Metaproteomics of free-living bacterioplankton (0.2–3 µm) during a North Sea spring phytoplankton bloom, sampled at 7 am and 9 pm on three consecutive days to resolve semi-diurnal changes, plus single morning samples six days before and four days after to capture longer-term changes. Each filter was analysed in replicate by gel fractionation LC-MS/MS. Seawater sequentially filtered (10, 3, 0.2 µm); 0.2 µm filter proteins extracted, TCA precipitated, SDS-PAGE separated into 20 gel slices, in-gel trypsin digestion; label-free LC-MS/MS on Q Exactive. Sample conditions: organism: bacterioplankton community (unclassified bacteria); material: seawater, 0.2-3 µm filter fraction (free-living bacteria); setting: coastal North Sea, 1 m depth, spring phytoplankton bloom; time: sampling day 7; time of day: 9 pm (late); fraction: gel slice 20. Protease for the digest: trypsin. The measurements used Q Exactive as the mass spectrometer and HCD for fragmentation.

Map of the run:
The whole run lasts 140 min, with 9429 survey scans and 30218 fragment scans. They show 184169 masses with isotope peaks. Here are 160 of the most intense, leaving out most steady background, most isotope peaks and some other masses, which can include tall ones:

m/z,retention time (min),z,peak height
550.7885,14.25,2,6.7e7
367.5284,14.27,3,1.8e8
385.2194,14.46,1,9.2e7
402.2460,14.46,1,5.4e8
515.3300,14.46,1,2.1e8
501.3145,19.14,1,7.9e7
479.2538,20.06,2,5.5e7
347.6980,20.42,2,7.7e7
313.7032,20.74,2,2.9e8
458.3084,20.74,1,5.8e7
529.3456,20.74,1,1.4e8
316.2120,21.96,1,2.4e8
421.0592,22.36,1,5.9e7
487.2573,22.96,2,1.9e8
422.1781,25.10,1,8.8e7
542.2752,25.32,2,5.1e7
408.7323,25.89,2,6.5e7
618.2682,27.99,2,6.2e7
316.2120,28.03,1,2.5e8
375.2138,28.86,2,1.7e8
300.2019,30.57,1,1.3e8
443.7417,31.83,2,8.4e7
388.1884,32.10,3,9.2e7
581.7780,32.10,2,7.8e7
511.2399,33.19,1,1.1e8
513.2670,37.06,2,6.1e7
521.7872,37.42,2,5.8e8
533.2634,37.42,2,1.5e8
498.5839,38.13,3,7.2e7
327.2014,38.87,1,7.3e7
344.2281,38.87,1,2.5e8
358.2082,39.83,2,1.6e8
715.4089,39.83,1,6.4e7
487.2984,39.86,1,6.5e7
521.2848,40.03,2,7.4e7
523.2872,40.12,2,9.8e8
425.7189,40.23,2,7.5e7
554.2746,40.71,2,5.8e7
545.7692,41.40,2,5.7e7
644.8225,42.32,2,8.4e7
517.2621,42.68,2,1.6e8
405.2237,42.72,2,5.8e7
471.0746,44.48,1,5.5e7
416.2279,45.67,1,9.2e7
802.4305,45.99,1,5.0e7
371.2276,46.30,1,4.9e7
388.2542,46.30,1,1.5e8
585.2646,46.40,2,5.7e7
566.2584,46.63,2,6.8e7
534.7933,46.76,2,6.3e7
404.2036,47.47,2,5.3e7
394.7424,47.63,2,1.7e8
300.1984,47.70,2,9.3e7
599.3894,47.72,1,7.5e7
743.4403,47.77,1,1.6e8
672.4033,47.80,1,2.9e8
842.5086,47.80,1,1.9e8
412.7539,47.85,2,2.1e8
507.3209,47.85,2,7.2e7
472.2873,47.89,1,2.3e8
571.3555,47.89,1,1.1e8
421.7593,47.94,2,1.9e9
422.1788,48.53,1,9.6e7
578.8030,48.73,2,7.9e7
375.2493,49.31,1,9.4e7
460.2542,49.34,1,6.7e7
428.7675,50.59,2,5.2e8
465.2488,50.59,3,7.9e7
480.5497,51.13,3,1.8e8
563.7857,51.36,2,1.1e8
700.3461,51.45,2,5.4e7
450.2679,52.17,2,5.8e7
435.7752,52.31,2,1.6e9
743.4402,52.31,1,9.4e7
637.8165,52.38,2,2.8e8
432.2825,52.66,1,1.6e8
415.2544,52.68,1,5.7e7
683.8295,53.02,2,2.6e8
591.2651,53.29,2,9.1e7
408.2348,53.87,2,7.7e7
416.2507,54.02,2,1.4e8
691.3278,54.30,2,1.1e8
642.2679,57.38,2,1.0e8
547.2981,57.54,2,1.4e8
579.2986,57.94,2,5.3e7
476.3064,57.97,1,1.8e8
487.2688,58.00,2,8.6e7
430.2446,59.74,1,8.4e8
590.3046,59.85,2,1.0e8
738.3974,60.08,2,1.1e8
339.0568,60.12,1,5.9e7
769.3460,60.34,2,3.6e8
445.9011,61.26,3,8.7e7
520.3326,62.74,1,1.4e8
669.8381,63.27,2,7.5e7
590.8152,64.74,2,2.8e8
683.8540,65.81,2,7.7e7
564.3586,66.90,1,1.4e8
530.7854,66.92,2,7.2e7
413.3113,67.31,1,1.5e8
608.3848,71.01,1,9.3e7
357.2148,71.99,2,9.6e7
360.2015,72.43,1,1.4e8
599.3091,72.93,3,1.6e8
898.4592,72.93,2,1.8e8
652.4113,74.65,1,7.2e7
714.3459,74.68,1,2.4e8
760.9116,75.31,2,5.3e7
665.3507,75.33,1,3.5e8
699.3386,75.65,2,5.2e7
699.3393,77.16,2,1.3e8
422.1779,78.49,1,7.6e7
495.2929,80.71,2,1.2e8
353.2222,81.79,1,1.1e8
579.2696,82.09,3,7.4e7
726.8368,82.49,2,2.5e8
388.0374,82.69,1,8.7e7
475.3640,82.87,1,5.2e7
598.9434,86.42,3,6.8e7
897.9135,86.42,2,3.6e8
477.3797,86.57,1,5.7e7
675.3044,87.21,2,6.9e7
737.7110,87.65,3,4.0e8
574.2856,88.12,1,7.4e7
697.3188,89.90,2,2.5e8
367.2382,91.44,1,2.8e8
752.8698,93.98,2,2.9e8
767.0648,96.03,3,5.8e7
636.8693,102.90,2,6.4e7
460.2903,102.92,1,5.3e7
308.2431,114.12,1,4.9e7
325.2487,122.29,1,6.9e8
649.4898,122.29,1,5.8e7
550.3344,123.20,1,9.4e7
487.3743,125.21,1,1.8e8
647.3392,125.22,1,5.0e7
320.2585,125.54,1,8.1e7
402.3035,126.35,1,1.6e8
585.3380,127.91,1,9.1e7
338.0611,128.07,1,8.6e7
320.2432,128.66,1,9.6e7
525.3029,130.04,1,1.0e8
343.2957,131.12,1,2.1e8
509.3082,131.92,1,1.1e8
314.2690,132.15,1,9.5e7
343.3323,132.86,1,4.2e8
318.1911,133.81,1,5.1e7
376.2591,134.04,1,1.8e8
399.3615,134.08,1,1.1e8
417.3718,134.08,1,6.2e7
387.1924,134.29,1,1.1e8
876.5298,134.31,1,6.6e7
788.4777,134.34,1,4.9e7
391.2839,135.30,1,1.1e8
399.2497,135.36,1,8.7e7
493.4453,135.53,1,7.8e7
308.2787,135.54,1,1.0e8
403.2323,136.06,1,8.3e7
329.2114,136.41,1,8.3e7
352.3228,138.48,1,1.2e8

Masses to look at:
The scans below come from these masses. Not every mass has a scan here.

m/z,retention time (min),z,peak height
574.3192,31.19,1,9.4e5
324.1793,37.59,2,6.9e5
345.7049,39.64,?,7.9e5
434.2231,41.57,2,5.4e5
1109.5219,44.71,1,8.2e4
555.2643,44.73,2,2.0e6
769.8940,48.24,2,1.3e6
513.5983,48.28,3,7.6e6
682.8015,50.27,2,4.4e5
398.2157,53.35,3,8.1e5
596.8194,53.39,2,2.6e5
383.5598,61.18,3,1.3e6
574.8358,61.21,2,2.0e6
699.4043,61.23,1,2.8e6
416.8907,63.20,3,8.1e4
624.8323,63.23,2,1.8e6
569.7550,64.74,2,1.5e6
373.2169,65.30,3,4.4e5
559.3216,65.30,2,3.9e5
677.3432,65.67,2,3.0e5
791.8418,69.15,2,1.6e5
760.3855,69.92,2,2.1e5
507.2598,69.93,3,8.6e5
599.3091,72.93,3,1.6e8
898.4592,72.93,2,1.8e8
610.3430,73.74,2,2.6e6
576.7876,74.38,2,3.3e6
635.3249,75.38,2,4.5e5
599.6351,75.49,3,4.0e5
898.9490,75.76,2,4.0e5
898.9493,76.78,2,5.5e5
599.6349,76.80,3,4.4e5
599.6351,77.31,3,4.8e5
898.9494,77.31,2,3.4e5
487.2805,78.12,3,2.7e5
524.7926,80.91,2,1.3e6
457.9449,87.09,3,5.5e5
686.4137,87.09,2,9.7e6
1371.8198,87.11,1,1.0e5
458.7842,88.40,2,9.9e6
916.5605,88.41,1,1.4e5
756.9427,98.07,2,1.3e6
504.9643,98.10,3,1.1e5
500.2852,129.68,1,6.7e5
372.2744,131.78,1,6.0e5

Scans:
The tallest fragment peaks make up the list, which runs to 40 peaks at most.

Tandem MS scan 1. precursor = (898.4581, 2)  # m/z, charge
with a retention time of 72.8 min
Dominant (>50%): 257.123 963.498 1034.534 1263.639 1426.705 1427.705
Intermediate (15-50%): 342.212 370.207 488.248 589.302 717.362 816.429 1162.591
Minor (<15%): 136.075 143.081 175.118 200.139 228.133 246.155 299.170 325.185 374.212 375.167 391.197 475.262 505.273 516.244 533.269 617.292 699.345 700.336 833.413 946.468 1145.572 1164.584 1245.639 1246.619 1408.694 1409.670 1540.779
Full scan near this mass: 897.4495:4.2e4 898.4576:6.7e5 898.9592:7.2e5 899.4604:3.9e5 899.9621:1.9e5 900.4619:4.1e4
Peptide call: AANLYTQAFVQNTQAR
Confidence in the match: 0.99
Peak identities:
y1	175.12
y2	246.16
y3	374.21
y4	475.26
y5	589.30
y6	717.36
y7	816.43
y8	963.50
y9	1034.53
y10	1162.59
y11	1263.64
y12	1426.71
b2	143.08
b3	257.12
b4	370.21
b5	533.27
b8	833.41
y6-H2O	699.35
y6-NH3	700.34
y8-NH3	946.47
y10-NH3	1145.57
y11-H2O	1245.64
y11-NH3	1246.62
y12-H2O	1408.69
y12-NH3	1409.67
b5-NH3	516.24
b6-NH3	617.29
a4	342.21
a5	505.27
internal-NL-CO	200.14
internal-NL	228.13
internal-ANL	299.17
internal-NLY	391.20
immonium Y	136.08
y12 isotope	1427.71

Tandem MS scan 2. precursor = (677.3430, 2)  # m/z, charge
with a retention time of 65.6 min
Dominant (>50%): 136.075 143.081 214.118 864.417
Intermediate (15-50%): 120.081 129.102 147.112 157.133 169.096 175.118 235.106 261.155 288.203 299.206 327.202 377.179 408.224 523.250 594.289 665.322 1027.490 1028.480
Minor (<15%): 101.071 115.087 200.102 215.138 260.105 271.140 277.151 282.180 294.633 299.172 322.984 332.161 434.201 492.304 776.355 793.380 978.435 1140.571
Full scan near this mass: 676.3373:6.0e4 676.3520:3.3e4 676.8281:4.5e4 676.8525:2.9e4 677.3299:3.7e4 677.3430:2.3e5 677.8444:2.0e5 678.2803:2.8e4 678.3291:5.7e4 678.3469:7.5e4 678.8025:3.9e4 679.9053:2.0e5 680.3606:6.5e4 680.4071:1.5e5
Peptide call: AAALYAQAADFNK
Confidence in the match: 0.99
Peak identities:
y1	147.11
y2	261.16
y3	408.22
y4	523.25
y5	594.29
y6	665.32
y7	793.38
y8	864.42
y9	1027.49
y10	1140.57
b2	143.08
b3	214.12
b4	327.20
y1-H2O	129.10
y7-NH3	776.36
a2	115.09
a4	299.21
internal-AQ	200.10
internal-YA	235.11
internal-AQA	271.14
internal-YAQA	434.20
immonium Q	101.07
immonium F	120.08
immonium Y	136.08

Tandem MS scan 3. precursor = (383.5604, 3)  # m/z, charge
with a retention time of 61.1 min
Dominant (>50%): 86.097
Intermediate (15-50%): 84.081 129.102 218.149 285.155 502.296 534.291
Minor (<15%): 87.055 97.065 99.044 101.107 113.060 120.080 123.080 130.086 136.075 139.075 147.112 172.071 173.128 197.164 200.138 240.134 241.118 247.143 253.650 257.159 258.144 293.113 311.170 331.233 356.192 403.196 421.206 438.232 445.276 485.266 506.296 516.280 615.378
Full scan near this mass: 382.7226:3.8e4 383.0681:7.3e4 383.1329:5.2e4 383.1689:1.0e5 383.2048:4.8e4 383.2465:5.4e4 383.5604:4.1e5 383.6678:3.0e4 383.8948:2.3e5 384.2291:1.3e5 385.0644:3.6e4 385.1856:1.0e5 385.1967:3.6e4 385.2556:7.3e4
Peptide call: KEYILGNLAK
Confidence in the match: 0.99
Peak identities:
y1	147.11
y2	218.15
y3	331.23
y4	445.28
y5	502.30
y6	615.38
b2	258.14
b3	421.21
b4	534.29
y1-H2O	129.10
y1-NH3	130.09
y2-H2O	200.14
y5-NH3	485.27
b2-H2O	240.13
b2-NH3	241.12
b3-H2O	403.20
b4-H2O	516.28
a1	101.11
a4	506.30
internal-GN	172.07
internal-LGN	285.16
internal-EY	293.11
internal-GNLA	356.19
immonium K-NH3	84.08
immonium L/I	86.10
immonium N	87.06
immonium Y	136.08

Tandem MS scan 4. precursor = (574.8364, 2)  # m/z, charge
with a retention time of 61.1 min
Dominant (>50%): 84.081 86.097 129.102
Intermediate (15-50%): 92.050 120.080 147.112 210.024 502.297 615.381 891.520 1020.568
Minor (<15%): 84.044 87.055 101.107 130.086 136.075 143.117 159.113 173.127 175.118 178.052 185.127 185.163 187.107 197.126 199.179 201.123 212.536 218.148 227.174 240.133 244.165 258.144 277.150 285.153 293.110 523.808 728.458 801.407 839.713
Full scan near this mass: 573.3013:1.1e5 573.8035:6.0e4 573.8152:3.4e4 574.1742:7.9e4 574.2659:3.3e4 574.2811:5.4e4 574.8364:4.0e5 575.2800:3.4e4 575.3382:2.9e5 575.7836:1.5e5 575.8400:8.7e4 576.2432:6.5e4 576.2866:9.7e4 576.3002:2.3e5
Same neutral mass as scan 3, at another charge and at about the same time. Shared peaks include scan 3's b2, y1, y2, y5 and y6.
Peptide call: KEYILGNLAK
Confidence in the match: 0.99
Peak identities:
y1	147.11
y2	218.15
y5	502.30
y6	615.38
y7	728.46
y8	891.52
y9	1020.57
b2	258.14
y1-H2O	129.10
y1-NH3	130.09
y2-NH3	201.12
b2-H2O	240.13
b7-NH3	801.41
a1	101.11
internal-LA	185.13
internal-IL-CO	199.18
internal-IL	227.17
internal-LGN	285.15
internal-EY	293.11
immonium E-H2O	84.04
immonium K-NH3	84.08
immonium L/I	86.10
immonium N	87.06
immonium Y	136.08

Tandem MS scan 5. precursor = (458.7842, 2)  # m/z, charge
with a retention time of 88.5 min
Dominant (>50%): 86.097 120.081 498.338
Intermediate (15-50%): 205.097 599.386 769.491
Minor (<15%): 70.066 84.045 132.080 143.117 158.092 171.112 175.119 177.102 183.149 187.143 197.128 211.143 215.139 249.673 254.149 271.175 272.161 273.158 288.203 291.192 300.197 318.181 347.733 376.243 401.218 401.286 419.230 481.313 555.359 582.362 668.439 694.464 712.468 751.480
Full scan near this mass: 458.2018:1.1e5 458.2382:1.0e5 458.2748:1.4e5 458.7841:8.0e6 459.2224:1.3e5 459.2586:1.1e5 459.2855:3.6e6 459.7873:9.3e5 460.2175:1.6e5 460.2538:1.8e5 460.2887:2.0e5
Peptide call: FGLTPLLR
Confidence in the match: 0.99
Peak identities:
y1	175.12
y2	288.20
y3	401.29
y4	498.34
y4 2+	249.67
y5	599.39
y5 2+	300.20
y6	712.47
y7	769.49
b2	205.10
b3	318.18
b4	419.23
y1-NH3	158.09
y2-NH3	271.18
y4-NH3	481.31
y5-NH3	582.36
y5-H2O 2+	291.19
y6-H2O	694.46
y6-H2O 2+	347.73
y7-H2O	751.48
y7-H2O 2+	376.24
b4-H2O	401.22
a2	177.10
internal-GL-CO	143.12
internal-GL	171.11
internal-PL-CO	183.15
internal-LT-CO	187.14
internal-LT-H2O	197.13
internal-PL	211.14
internal-LT	215.14
internal-GLT-H2O	254.15
internal-GLT	272.16
immonium P	70.07
immonium L/I	86.10
immonium F	120.08

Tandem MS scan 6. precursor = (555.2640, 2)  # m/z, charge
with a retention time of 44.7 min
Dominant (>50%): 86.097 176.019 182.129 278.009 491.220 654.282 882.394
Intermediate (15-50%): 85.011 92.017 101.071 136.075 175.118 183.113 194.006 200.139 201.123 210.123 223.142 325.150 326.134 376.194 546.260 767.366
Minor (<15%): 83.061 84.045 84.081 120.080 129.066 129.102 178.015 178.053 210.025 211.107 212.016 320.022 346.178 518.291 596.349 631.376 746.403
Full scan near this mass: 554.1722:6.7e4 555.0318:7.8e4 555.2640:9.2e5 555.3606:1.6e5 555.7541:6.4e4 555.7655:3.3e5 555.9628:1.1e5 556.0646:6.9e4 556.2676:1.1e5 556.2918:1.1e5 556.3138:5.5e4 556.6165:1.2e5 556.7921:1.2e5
Peptide call: QVDLYDNSR
Confidence in the match: 0.99
Peak identities:
y1	175.12
y3	376.19
y4	491.22
y5	654.28
y6	767.37
y7	882.39
b2-H2O	210.12
b2-NH3	211.11
b3-H2O	325.15
b3-NH3	326.13
a1	101.07
a2	200.14
precursor-H2O 2+	546.26
immonium Q-NH3	84.05
immonium L/I	86.10
immonium Y	136.08

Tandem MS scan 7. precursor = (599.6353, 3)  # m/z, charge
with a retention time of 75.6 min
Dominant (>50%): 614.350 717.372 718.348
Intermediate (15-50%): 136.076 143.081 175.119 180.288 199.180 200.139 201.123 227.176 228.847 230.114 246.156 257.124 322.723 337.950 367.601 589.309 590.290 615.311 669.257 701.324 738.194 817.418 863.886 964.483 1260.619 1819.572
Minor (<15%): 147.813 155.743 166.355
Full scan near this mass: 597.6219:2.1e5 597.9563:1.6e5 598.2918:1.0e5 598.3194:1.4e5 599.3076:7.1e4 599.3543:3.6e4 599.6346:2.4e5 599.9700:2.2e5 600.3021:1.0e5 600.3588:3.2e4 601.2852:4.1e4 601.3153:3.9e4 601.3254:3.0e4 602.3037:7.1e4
Compared with scan 1, this peptide measures about 0.98 Da heavier. Shared peaks include scan 1's b2, b3, y1 and y2. Moved by the same mass: that scan's y5 to 590.29, y6 to 718.35, y7 to 817.42, y8 to 964.48.
Peptide call: AANLYTQAFVQNTQ(+0.98)AR
Confidence in the match: 0.55
Also possible: AANLYTQAFVQN(+0.98)TQAR, 0.40
Positional isomers that this scan does not fully resolve.
Peak identities, assuming the first:
y1	175.12
y2	246.16
y5	590.29
y6	718.35
y7	817.42
y8	964.48
b2	143.08
b3	257.12
y4-NH3 2+	230.11
y6-NH3	701.32
immonium Y	136.08

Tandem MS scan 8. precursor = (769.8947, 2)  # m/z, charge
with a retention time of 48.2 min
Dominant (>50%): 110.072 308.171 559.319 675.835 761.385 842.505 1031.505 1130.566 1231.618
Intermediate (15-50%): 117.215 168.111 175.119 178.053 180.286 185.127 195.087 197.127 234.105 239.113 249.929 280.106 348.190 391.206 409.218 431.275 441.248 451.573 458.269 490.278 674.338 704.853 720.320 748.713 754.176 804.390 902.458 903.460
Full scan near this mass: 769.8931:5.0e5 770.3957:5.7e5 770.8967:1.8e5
Peptide call: IGHTVEVEDTPSVR
Confidence in the match: 0.99
Peak identities:
y1	175.12
y4	458.27
y5	559.32
y6	674.34
y8	902.46
y9	1031.51
y10	1130.57
y11	1231.62
b3	308.17
b4	409.22
y4-NH3	441.25
y12-H2O 2+	675.84
b4-H2O	391.21
b5-H2O	490.28
precursor-NH3 2+	761.39
internal-GH	195.09
internal-HT	239.11
immonium H	110.07

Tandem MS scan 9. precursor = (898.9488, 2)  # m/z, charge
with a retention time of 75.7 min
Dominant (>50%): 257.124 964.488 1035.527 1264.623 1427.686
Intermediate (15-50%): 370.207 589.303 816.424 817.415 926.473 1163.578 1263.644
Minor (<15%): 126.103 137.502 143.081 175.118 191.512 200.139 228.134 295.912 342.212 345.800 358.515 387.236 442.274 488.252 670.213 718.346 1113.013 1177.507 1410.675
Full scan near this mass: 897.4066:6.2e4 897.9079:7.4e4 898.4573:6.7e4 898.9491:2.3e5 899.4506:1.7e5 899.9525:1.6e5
Relative to scan 1, the neutral mass is about 0.98 Da heavier. Shared peaks include that scan's b2, b3, b4, y1 and y5. Shifted by that mass: scan 1's y6 to 718.35, y7 to 817.42, y8 to 964.49, y9 to 1035.53, y10 to 1163.58.
Peptide call: AANLYTQAFVQ(+0.98)NTQAR
Confidence in the match: 0.95
Peak identities:
y1	175.12
y5	589.30
y6	718.35
y7	817.42
y8	964.49
y9	1035.53
y10	1163.58
y11	1264.62
y12	1427.69
b2	143.08
b3	257.12
b4	370.21
a4	342.21
internal-NL-CO	200.14
internal-NL	228.13

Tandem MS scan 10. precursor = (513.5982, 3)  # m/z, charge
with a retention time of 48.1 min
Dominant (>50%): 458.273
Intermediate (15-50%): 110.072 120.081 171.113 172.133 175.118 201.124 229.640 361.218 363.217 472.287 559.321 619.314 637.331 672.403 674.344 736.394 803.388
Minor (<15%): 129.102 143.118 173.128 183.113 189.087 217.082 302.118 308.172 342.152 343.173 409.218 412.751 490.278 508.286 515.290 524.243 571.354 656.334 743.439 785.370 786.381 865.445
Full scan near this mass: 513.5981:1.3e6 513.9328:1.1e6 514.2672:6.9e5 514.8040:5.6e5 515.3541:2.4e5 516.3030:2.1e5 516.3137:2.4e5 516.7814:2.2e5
The same neutral mass as scan 8, in a different charge state and at about the same time. The peaks in common include scan 8's b3, b4, y1, y4, y5 and y6.
Peptide call: IGHTVEVEDTPSVR
Confidence in the match: 0.99
Peak identities:
y1	175.12
y3	361.22
y4	458.27
y4 2+	229.64
y5	559.32
y6	674.34
y7	803.39
b2	171.11
b3	308.17
b4	409.22
b5	508.29
b6	637.33
b7	736.39
b8	865.45
y6-H2O	656.33
y7-H2O	785.37
b5-H2O	490.28
b6-H2O	619.31
a2	143.12
internal-TV-CO	173.13
internal-TV-H2O	183.11
internal-DT-CO	189.09
internal-TV	201.12
internal-DT	217.08
immonium H	110.07

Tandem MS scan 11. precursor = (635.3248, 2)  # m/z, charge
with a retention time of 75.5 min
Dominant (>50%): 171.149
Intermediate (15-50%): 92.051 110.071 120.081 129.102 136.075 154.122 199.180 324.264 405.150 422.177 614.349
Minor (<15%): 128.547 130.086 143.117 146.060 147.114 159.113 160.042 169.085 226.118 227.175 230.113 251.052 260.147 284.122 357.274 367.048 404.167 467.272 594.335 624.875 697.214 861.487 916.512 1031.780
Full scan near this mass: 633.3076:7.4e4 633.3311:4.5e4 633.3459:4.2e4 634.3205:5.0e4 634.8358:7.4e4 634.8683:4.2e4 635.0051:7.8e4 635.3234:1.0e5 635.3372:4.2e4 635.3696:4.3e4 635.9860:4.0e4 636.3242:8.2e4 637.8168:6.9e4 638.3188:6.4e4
Peptide call: no reliable match

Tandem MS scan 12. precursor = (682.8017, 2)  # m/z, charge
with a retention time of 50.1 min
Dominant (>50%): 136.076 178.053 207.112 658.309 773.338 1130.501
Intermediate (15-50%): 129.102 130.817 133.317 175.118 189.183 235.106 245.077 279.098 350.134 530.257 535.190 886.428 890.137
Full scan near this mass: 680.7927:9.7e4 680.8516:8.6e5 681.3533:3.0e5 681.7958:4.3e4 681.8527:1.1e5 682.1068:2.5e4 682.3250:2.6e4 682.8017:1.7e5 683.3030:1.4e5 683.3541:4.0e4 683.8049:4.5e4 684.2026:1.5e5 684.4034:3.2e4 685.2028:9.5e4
Peptide call: AYDEIDGAPEER
Confidence in the match: 0.99
Peak identities:
y1	175.12
y4	530.26
y6	658.31
y7	773.34
y8	886.43
y10	1130.50
b2	235.11
b3	350.13
a2	207.11
internal-DE	245.08
internal-YD	279.10
immonium Y	136.08

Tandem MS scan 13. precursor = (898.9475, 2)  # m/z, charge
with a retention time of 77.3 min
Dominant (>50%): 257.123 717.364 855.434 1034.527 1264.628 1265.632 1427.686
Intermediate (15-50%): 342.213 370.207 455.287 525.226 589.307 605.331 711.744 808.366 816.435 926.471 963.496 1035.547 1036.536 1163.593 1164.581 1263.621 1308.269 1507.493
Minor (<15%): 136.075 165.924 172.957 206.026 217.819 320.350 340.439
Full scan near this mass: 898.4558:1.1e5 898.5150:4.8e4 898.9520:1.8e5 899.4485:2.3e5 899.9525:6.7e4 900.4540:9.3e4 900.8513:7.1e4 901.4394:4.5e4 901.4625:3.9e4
The same precursor as scan 9, but 2 min later. A modification may sit on another residue here, which would move the fragments between the two sites. Shared peaks include that scan's b3, b4, y5, y10, y11 and y12.
Peptide call: AANLYTQ(+0.98)AFVQNTQAR
Confidence in the match: 0.99
Peak identities:
y5	589.31
y6	717.36
y7	816.44
y8	963.50
y9	1034.53
y10	1163.59
y11	1264.63
y12	1427.69
b3	257.12
b4	370.21
a4	342.21
immonium Y	136.08
y11 isotope	1265.63

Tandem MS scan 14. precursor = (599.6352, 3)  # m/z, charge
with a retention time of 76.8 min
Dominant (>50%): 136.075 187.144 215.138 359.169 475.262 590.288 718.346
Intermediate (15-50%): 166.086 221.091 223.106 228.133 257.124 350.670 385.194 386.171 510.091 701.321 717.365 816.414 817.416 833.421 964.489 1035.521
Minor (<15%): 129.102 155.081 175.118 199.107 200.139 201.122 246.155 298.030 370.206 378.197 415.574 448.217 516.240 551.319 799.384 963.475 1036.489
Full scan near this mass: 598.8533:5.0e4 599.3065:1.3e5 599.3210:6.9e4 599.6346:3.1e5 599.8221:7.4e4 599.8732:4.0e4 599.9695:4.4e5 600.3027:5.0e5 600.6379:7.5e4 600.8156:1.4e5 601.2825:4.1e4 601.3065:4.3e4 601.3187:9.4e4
The same neutral mass as scan 9, in a different charge state. A modification may sit on another residue here, which would move the fragments between the two sites. Recurring here: that scan's b3, b4, y1, y6, y7, y8 and y9.
Peptide call: AANLYTQAFVQN(+0.98)TQAR
Confidence in the match: 0.98
Peak identities:
y1	175.12
y2	246.16
y4	475.26
y5	590.29
y6	718.35
y7	817.42
y8	964.49
y9	1035.52
b3	257.12
b4	370.21
b8	833.42
y6-NH3	701.32
y6-H2O 2+	350.67
b5-NH3	516.24
internal-NL-CO	200.14
internal-NL	228.13
internal-TQAF	448.22
immonium Y	136.08

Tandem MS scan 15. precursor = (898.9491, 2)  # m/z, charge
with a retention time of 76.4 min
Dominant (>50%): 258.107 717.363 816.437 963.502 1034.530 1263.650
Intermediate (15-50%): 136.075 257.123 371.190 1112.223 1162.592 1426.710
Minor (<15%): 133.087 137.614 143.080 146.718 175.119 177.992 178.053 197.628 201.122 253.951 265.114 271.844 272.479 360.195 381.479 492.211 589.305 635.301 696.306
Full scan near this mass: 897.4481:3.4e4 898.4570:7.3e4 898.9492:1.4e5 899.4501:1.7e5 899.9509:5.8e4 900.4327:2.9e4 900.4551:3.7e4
The same precursor as scan 9. A modification may sit on another residue here, which would move the fragments between the two sites. Recurring here: that scan's b2, y1 and y5.
Peptide call: AAN(+0.98)LYTQAFVQNTQAR
Confidence in the match: 0.95
Peak identities:
y1	175.12
y5	589.31
y6	717.36
y7	816.44
y8	963.50
y9	1034.53
y10	1162.59
y11	1263.65
y12	1426.71
b2	143.08
b3	258.11
b4	371.19
b6	635.30
immonium Y	136.08

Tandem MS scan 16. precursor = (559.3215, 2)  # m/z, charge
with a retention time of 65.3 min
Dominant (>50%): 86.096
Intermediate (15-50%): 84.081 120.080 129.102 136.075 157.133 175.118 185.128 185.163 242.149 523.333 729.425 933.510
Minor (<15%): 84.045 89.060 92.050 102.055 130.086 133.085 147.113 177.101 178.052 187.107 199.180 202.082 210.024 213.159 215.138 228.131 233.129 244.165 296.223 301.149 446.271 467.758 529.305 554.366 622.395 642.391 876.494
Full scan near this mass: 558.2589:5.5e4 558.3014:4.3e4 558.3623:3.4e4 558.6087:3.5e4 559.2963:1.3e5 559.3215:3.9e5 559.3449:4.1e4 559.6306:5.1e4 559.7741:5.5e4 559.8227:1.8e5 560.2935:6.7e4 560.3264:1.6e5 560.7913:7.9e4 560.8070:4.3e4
Peptide call: ALGFSLERPK
Confidence in the match: 0.99
Peak identities:
y1	147.11
y2	244.17
y4	529.31
y5	642.39
y6	729.43
y7	876.49
y8	933.51
b2	185.13
b3	242.15
y1-H2O	129.10
y1-NH3	130.09
a2	157.13
immonium E-H2O	84.05
immonium K-NH3	84.08
immonium L/I	86.10
immonium E	102.06
immonium F	120.08

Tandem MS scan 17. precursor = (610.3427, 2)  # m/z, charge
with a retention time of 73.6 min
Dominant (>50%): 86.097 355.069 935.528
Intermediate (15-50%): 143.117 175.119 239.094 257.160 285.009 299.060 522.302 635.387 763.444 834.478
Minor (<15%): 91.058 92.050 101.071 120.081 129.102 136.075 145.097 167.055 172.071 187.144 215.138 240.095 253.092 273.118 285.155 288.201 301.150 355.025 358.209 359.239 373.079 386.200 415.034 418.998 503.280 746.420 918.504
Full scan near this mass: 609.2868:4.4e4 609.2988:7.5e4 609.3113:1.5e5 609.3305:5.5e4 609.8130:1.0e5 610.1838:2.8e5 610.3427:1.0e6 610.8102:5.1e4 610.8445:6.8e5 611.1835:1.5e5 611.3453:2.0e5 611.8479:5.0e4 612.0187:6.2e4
Peptide call: GGGITAQIYAIR
Confidence in the match: 0.99
Peak identities:
y1	175.12
y2	288.20
y3	359.24
y4	522.30
y5	635.39
y6	763.44
y7	834.48
y8	935.53
b3	172.07
b4	285.16
b5	386.20
y6-NH3	746.42
y8-NH3	918.50
a4	257.16
a5	358.21
internal-IT-CO	187.14
internal-IT	215.14
internal-TAQ	301.15
immonium L/I	86.10
immonium Q	101.07
immonium Y	136.08

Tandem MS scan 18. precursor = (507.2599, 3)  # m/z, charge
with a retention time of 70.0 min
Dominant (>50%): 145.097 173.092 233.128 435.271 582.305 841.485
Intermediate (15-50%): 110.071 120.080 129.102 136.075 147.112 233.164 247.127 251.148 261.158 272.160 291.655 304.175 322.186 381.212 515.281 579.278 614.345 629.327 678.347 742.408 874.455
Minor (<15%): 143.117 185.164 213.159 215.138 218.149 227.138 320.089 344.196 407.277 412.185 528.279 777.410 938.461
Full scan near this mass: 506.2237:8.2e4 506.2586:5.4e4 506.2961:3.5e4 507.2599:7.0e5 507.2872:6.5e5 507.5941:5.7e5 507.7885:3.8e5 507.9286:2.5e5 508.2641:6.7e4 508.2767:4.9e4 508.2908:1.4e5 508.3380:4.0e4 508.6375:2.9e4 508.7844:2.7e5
Peptide call: HLALM(+15.99)PYVGDM(+15.99)LK
Confidence in the match: 0.99
Peak identities:
y1	147.11
y5	579.28
y6	678.35
y8	938.46
b2	251.15
b3	322.19
b4	435.27
b5	582.31
b5 2+	291.66
y1-H2O	129.10
y5-CH4SO	515.28
y6-CH4SO	614.35
y7-CH4SO	777.41
b3-H2O	304.18
a4	407.28
internal-GDM(+15.99)	320.09
immonium H	110.07
immonium Y	136.08

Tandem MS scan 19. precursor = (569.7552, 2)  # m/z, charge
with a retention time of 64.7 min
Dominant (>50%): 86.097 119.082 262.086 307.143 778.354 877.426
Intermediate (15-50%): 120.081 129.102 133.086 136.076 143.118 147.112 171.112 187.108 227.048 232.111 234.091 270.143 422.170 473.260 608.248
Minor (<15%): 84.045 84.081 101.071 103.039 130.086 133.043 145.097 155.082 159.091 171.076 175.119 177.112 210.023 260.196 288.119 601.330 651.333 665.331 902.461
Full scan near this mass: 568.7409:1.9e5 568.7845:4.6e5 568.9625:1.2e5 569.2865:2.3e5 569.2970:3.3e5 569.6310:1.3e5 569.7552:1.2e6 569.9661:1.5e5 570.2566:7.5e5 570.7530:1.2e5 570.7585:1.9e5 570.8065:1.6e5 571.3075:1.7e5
Peptide call: TC(+57.02)VGIWN(+0.98)C(+57.02)K
Confidence in the match: 0.99
Peak identities:
y1	147.11
y2	307.14
y3	422.17
y4	608.25
y6	778.35
y7	877.43
b2	262.09
y1-H2O	129.10
y1-NH3	130.09
a2	234.09
internal-GI-CO	143.12
internal-GI	171.11
immonium K-NH3	84.08
immonium L/I	86.10
immonium C(cam)	133.04
immonium W	159.09

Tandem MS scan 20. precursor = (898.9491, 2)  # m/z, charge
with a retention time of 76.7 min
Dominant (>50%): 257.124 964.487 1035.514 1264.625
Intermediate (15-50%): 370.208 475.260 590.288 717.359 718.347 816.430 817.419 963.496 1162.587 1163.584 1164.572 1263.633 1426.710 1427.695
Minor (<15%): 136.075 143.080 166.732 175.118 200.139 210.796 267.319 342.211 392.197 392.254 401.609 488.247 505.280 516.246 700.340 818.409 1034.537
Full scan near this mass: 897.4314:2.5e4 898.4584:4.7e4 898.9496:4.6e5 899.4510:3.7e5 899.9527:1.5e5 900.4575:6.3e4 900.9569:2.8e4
The same neutral mass as scan 14, at another charge and at about the same time. The peaks in common include that scan's b4, y1, y4, y5, y6, y7, y8 and y9.
Peptide call: AANLYTQAFVQN(+0.98)TQAR
Confidence in the match: 0.95
Peak identities:
y1	175.12
y4	475.26
y5	590.29
y6	718.35
y7	817.42
y8	964.49
y9	1035.51
y10	1163.58
y11	1264.63
y12	1427.70
b2	143.08
b3	257.12
b4	370.21
y6-H2O	700.34
b5-NH3	516.25
a4	342.21
immonium Y	136.08

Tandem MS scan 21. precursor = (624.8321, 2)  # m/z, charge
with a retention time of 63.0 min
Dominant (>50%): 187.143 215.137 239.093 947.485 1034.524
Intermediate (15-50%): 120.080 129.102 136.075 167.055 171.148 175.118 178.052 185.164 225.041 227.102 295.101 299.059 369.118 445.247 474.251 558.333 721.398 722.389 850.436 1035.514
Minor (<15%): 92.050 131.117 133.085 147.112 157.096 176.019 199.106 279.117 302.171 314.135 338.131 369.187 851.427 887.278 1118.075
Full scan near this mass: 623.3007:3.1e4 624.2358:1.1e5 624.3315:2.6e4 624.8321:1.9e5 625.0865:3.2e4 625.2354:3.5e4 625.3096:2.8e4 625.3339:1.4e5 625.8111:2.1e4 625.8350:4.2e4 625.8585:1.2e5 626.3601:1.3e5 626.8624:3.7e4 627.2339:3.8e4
Peptide call: TLSPEYLAAQR
Confidence in the match: 0.99
Peak identities:
y1	175.12
y4	445.25
y5	558.33
y6	721.40
y7	850.44
y8	947.49
y8 2+	474.25
y9	1034.52
b2	215.14
b3	302.17
a2	187.14
internal-PE-CO	199.11
internal-PE	227.10
internal-SPE	314.14
immonium Y	136.08

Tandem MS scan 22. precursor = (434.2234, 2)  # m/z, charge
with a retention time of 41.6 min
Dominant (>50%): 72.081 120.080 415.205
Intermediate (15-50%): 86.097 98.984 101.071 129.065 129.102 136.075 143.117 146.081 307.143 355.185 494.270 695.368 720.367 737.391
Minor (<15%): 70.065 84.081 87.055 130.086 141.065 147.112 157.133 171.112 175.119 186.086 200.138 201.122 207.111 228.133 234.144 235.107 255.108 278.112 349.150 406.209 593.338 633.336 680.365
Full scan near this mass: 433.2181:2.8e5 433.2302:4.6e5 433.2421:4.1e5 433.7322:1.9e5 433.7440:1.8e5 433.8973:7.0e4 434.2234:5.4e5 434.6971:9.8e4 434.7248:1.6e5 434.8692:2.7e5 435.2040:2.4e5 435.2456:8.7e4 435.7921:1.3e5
Peptide call: FSNLVC(+57.02)K
Confidence in the match: 0.98
Peak identities:
y1	147.11
y2	307.14
y3	406.21
y5	633.34
y6	720.37
b2	235.11
b3	349.15
y1-H2O	129.10
y1-NH3	130.09
a2	207.11
internal-NL-CO	200.14
internal-NL	228.13
immonium V	72.08
immonium K-NH3	84.08
immonium L/I	86.10
immonium N	87.06
immonium F	120.08

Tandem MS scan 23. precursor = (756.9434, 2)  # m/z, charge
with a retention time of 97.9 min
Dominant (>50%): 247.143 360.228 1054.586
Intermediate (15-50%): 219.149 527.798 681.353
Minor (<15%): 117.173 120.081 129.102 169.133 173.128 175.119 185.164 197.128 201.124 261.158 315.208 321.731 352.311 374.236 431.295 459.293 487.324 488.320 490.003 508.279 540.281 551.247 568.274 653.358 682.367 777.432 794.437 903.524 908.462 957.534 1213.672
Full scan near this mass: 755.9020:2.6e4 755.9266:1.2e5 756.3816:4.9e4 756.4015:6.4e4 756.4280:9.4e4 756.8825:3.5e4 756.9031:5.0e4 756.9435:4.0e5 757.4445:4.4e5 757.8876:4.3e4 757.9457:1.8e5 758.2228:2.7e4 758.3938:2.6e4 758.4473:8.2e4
Peptide call: VFLVPGEGNLIINK
Confidence in the match: 0.99
Peak identities:
y2	261.16
y3	374.24
y4	487.32
y9	957.53
y10	1054.59
y10 2+	527.80
b2	247.14
b3	360.23
b4	459.29
y1-H2O	129.10
a2	219.15
internal-VP-CO	169.13
internal-VP	197.13
internal-PGEGNL	568.27
immonium F	120.08

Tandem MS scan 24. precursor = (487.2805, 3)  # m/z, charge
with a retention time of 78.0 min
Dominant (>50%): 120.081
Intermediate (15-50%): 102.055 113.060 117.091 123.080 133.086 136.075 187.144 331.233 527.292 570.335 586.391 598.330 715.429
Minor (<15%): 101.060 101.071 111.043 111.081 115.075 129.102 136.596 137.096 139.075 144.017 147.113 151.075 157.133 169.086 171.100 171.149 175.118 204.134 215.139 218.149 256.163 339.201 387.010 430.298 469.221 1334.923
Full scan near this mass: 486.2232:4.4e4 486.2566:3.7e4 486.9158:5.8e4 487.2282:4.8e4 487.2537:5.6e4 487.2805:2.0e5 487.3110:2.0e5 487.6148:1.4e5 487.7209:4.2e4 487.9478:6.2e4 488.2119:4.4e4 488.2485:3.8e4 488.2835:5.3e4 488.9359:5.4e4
Peptide call: ERLQAFEGVVIAK
Confidence in the match: 0.99
Peak identities:
y1	147.11
y2	218.15
y3	331.23
y4	430.30
y6	586.39
y7	715.43
b4	527.29
b5	598.33
y1-H2O	129.10
a1	102.06
a5	570.34
internal-GVV	256.16
immonium Q	101.07
immonium F	120.08

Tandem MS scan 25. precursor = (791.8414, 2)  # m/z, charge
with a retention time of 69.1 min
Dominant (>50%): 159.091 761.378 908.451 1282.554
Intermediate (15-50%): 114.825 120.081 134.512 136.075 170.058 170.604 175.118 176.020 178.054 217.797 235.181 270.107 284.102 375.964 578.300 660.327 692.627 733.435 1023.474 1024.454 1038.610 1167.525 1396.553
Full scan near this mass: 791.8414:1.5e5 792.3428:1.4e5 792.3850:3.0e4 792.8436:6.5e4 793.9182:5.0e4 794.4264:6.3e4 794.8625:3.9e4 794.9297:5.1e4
Peptide call: WNDGSDFTAEDVAR
Confidence in the match: 0.99
Peak identities:
y1	175.12
y6	660.33
y7	761.38
y8	908.45
y9	1023.47
y11	1167.53
y12	1282.55
b2-NH3	284.10
immonium F	120.08
immonium W	159.09

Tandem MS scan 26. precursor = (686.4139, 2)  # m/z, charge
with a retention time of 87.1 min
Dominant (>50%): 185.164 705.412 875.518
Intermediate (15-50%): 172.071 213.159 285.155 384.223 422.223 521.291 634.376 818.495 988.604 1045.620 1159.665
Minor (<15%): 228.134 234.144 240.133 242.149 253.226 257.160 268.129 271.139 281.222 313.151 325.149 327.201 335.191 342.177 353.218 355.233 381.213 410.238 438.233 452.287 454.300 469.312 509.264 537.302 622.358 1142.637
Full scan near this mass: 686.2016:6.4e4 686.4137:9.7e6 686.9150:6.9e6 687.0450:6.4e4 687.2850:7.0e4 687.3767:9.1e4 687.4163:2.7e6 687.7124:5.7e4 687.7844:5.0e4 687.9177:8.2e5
Peptide call: VLNGLGIAIVSTSK
Confidence in the match: 0.99
Peak identities:
y2	234.14
y3	335.19
y4	422.22
y5	521.29
y6	634.38
y7	705.41
y8	818.50
y9	875.52
y10	988.60
y11	1045.62
y12	1159.67
b2	213.16
b3	327.20
b4	384.22
y12-NH3	1142.64
b6-NH3	537.30
a2	185.16
internal-NG	172.07
internal-LN	228.13
internal-GIA	242.15
internal-LNG	285.16
internal-NGLG	342.18
internal-LGIA	355.23

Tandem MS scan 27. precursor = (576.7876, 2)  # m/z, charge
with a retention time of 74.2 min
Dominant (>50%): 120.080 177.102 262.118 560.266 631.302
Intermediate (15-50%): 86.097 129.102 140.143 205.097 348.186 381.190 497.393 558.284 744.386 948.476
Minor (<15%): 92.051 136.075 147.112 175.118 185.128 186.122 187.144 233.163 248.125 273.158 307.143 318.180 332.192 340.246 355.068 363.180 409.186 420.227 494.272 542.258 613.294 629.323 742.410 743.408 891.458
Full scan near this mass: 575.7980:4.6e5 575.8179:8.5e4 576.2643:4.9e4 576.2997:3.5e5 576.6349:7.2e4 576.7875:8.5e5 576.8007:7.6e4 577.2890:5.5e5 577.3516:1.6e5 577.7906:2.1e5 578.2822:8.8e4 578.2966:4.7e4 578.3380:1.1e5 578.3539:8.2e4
Peptide call: GFGFIAPDGGSK
Confidence in the match: 0.99
Peak identities:
y1	147.11
y4	348.19
y6	560.27
y7	631.30
y8	744.39
y9	891.46
y10	948.48
b2	205.10
b3	262.12
b4	409.19
y1-H2O	129.10
y3-H2O	273.16
y6-H2O	542.26
y7-H2O	613.29
a2	177.10
a4	381.19
internal-IA	185.13
internal-GFI	318.18
immonium L/I	86.10
immonium F	120.08

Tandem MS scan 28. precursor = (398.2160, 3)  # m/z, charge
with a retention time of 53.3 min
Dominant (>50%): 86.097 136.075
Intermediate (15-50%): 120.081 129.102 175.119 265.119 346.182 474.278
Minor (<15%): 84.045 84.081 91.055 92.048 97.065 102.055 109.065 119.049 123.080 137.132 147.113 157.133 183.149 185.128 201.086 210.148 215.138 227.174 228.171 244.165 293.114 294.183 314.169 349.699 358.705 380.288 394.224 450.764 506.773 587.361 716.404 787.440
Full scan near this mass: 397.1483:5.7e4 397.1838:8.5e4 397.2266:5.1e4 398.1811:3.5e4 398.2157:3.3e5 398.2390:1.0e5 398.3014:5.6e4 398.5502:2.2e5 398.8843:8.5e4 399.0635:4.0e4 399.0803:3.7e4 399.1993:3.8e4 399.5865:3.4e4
Peptide call: YELAELKNGR
Confidence in the match: 0.99
Peak identities:
y1	175.12
y3	346.18
y4	474.28
y5	587.36
y5 2+	294.18
y6	716.40
y6 2+	358.71
y7	787.44
y7 2+	394.22
y8 2+	450.76
b2	293.11
y6-H2O 2+	349.70
y9-NH3 2+	506.77
a2	265.12
internal-LA-CO	157.13
internal-LA	185.13
internal-AE	201.09
internal-ELA	314.17
immonium E-H2O	84.05
immonium K-NH3	84.08
immonium L/I	86.10
immonium E	102.06
immonium Y	136.08

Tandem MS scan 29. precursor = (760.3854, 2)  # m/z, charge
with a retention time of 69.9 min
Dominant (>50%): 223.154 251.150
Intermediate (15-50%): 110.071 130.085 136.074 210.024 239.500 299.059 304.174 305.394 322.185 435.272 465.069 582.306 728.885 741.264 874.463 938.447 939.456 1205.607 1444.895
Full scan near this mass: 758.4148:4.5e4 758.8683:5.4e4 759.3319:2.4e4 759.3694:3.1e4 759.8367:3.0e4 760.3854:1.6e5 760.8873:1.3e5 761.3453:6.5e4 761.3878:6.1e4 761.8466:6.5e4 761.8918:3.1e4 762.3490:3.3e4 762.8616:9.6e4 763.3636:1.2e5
The same neutral mass as scan 18, at another charge and at about the same time. The peaks in common include scan 18's b2, b3, b4 and b5.
Peptide call: HLALM(+15.99)PYVGDM(+15.99)LK
Confidence in the match: 0.90
Peak identities:
b2	251.15
b3	322.19
b4	435.27
b5	582.31
y1-NH3	130.09
y8-CH4SO	874.46
b3-H2O	304.17
a2	223.15
immonium H	110.07
immonium Y	136.07

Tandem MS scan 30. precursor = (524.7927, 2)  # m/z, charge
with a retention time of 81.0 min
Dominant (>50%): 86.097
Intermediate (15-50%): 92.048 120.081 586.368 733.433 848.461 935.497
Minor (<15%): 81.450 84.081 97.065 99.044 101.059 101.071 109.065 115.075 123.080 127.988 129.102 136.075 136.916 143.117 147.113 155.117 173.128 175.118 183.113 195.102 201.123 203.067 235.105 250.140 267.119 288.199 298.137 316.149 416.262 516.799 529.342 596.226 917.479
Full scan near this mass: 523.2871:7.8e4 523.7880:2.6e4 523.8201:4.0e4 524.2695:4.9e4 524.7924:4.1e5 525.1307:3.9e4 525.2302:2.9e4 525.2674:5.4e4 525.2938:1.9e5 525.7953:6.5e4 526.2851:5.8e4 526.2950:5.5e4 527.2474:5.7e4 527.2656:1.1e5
Peptide call: ISDFGIQLR
Confidence in the match: 0.50
Also possible: LSDFGLQLR, 0.50
These differ only by I and L, which have the same mass.
Peak identities, assuming the first:
y1	175.12
y2	288.20
y3	416.26
y4	529.34
y5	586.37
y6	733.43
y7	848.46
y8	935.50
b2	201.12
b3	316.15
y8-H2O	917.48
b2-H2O	183.11
b3-H2O	298.14
a2	173.13
internal-SD	203.07
immonium L/I	86.10
immonium Q	101.07
immonium F	120.08

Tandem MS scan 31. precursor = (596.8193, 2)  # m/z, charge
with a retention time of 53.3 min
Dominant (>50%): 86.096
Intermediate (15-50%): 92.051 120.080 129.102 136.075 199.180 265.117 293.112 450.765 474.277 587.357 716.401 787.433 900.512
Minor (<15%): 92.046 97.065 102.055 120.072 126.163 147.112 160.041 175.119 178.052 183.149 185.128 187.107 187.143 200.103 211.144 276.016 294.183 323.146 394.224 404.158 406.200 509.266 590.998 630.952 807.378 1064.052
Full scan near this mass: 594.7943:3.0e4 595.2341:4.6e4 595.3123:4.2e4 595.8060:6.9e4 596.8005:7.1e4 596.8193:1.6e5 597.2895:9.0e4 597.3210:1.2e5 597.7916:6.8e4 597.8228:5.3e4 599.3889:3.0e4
The same neutral mass as scan 28, in a different charge state and at about the same time. Recurring here: scan 28's y1, y4, y5, y5 2+, y6, y7, y7 2+ and y8 2+.
Peptide call: YELAELKNGR
Confidence in the match: 0.99
Peak identities:
y1	175.12
y4	474.28
y5	587.36
y5 2+	294.18
y6	716.40
y7	787.43
y7 2+	394.22
y8	900.51
y8 2+	450.77
b2	293.11
b3	406.20
a2	265.12
internal-LA	185.13
immonium L/I	86.10
immonium E	102.06
immonium Y	136.08

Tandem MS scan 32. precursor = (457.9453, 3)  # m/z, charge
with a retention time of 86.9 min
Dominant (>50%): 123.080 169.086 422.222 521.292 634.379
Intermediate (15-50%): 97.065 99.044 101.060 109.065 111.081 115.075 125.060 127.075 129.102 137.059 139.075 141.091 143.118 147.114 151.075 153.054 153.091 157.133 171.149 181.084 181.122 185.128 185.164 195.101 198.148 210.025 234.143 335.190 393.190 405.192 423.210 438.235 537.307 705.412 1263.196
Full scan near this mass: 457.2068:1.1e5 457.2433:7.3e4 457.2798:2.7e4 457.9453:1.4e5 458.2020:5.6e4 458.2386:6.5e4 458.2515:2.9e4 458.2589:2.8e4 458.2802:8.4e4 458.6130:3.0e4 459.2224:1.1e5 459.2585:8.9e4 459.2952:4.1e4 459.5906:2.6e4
Same neutral mass as scan 26, at another charge and at about the same time. Shared peaks include scan 26's y2, y3, y4, y5, y6 and y7.
Peptide call: VLNGLGIAIVSTSK
Confidence in the match: 0.99
Peak identities:
y1	147.11
y2	234.14
y3	335.19
y4	422.22
y5	521.29
y6	634.38
y7	705.41
y1-H2O	129.10
y4-NH3	405.19
b6-NH3	537.31
a2	185.16

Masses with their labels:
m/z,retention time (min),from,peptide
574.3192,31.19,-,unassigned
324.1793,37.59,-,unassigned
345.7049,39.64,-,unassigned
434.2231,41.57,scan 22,FSNLVC(+57.02)K
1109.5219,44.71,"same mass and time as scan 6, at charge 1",QVDLYDNSR
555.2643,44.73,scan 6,QVDLYDNSR
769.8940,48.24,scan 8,IGHTVEVEDTPSVR
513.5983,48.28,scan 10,IGHTVEVEDTPSVR
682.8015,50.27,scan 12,AYDEIDGAPEER
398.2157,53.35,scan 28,YELAELKNGR
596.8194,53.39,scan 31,YELAELKNGR
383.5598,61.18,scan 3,KEYILGNLAK
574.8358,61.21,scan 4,KEYILGNLAK
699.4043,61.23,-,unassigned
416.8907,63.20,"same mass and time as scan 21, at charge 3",TLSPEYLAAQR
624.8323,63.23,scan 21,TLSPEYLAAQR
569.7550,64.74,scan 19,TC(+57.02)VGIWN(+0.98)C(+57.02)K
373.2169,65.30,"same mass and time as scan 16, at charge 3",ALGFSLERPK
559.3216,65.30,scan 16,ALGFSLERPK
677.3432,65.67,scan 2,AAALYAQAADFNK
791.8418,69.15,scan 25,WNDGSDFTAEDVAR
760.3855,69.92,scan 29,HLALM(+15.99)PYVGDM(+15.99)LK
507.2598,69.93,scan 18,HLALM(+15.99)PYVGDM(+15.99)LK
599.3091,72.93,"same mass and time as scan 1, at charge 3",AANLYTQAFVQNTQAR
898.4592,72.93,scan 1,AANLYTQAFVQNTQAR
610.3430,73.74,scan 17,GGGITAQIYAIR
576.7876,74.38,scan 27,GFGFIAPDGGSK
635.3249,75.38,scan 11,unassigned
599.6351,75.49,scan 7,AANLYTQAFVQNTQ(+0.98)AR (site uncertain)
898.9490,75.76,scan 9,AANLYTQAFVQ(+0.98)NTQAR
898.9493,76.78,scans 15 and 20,AAN(+0.98)LYTQAFVQNTQAR
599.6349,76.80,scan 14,AANLYTQAFVQN(+0.98)TQAR
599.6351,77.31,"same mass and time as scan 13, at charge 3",AANLYTQ(+0.98)AFVQNTQAR
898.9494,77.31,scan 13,AANLYTQ(+0.98)AFVQNTQAR
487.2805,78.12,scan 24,ERLQAFEGVVIAK
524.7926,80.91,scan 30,ISDFGIQLR (I or L uncertain)
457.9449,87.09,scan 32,VLNGLGIAIVSTSK
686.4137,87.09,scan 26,VLNGLGIAIVSTSK
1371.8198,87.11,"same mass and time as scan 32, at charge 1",VLNGLGIAIVSTSK
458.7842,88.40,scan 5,FGLTPLLR
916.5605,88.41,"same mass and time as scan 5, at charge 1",FGLTPLLR
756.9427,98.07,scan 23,VFLVPGEGNLIINK
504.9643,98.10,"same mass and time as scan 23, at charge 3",VFLVPGEGNLIINK
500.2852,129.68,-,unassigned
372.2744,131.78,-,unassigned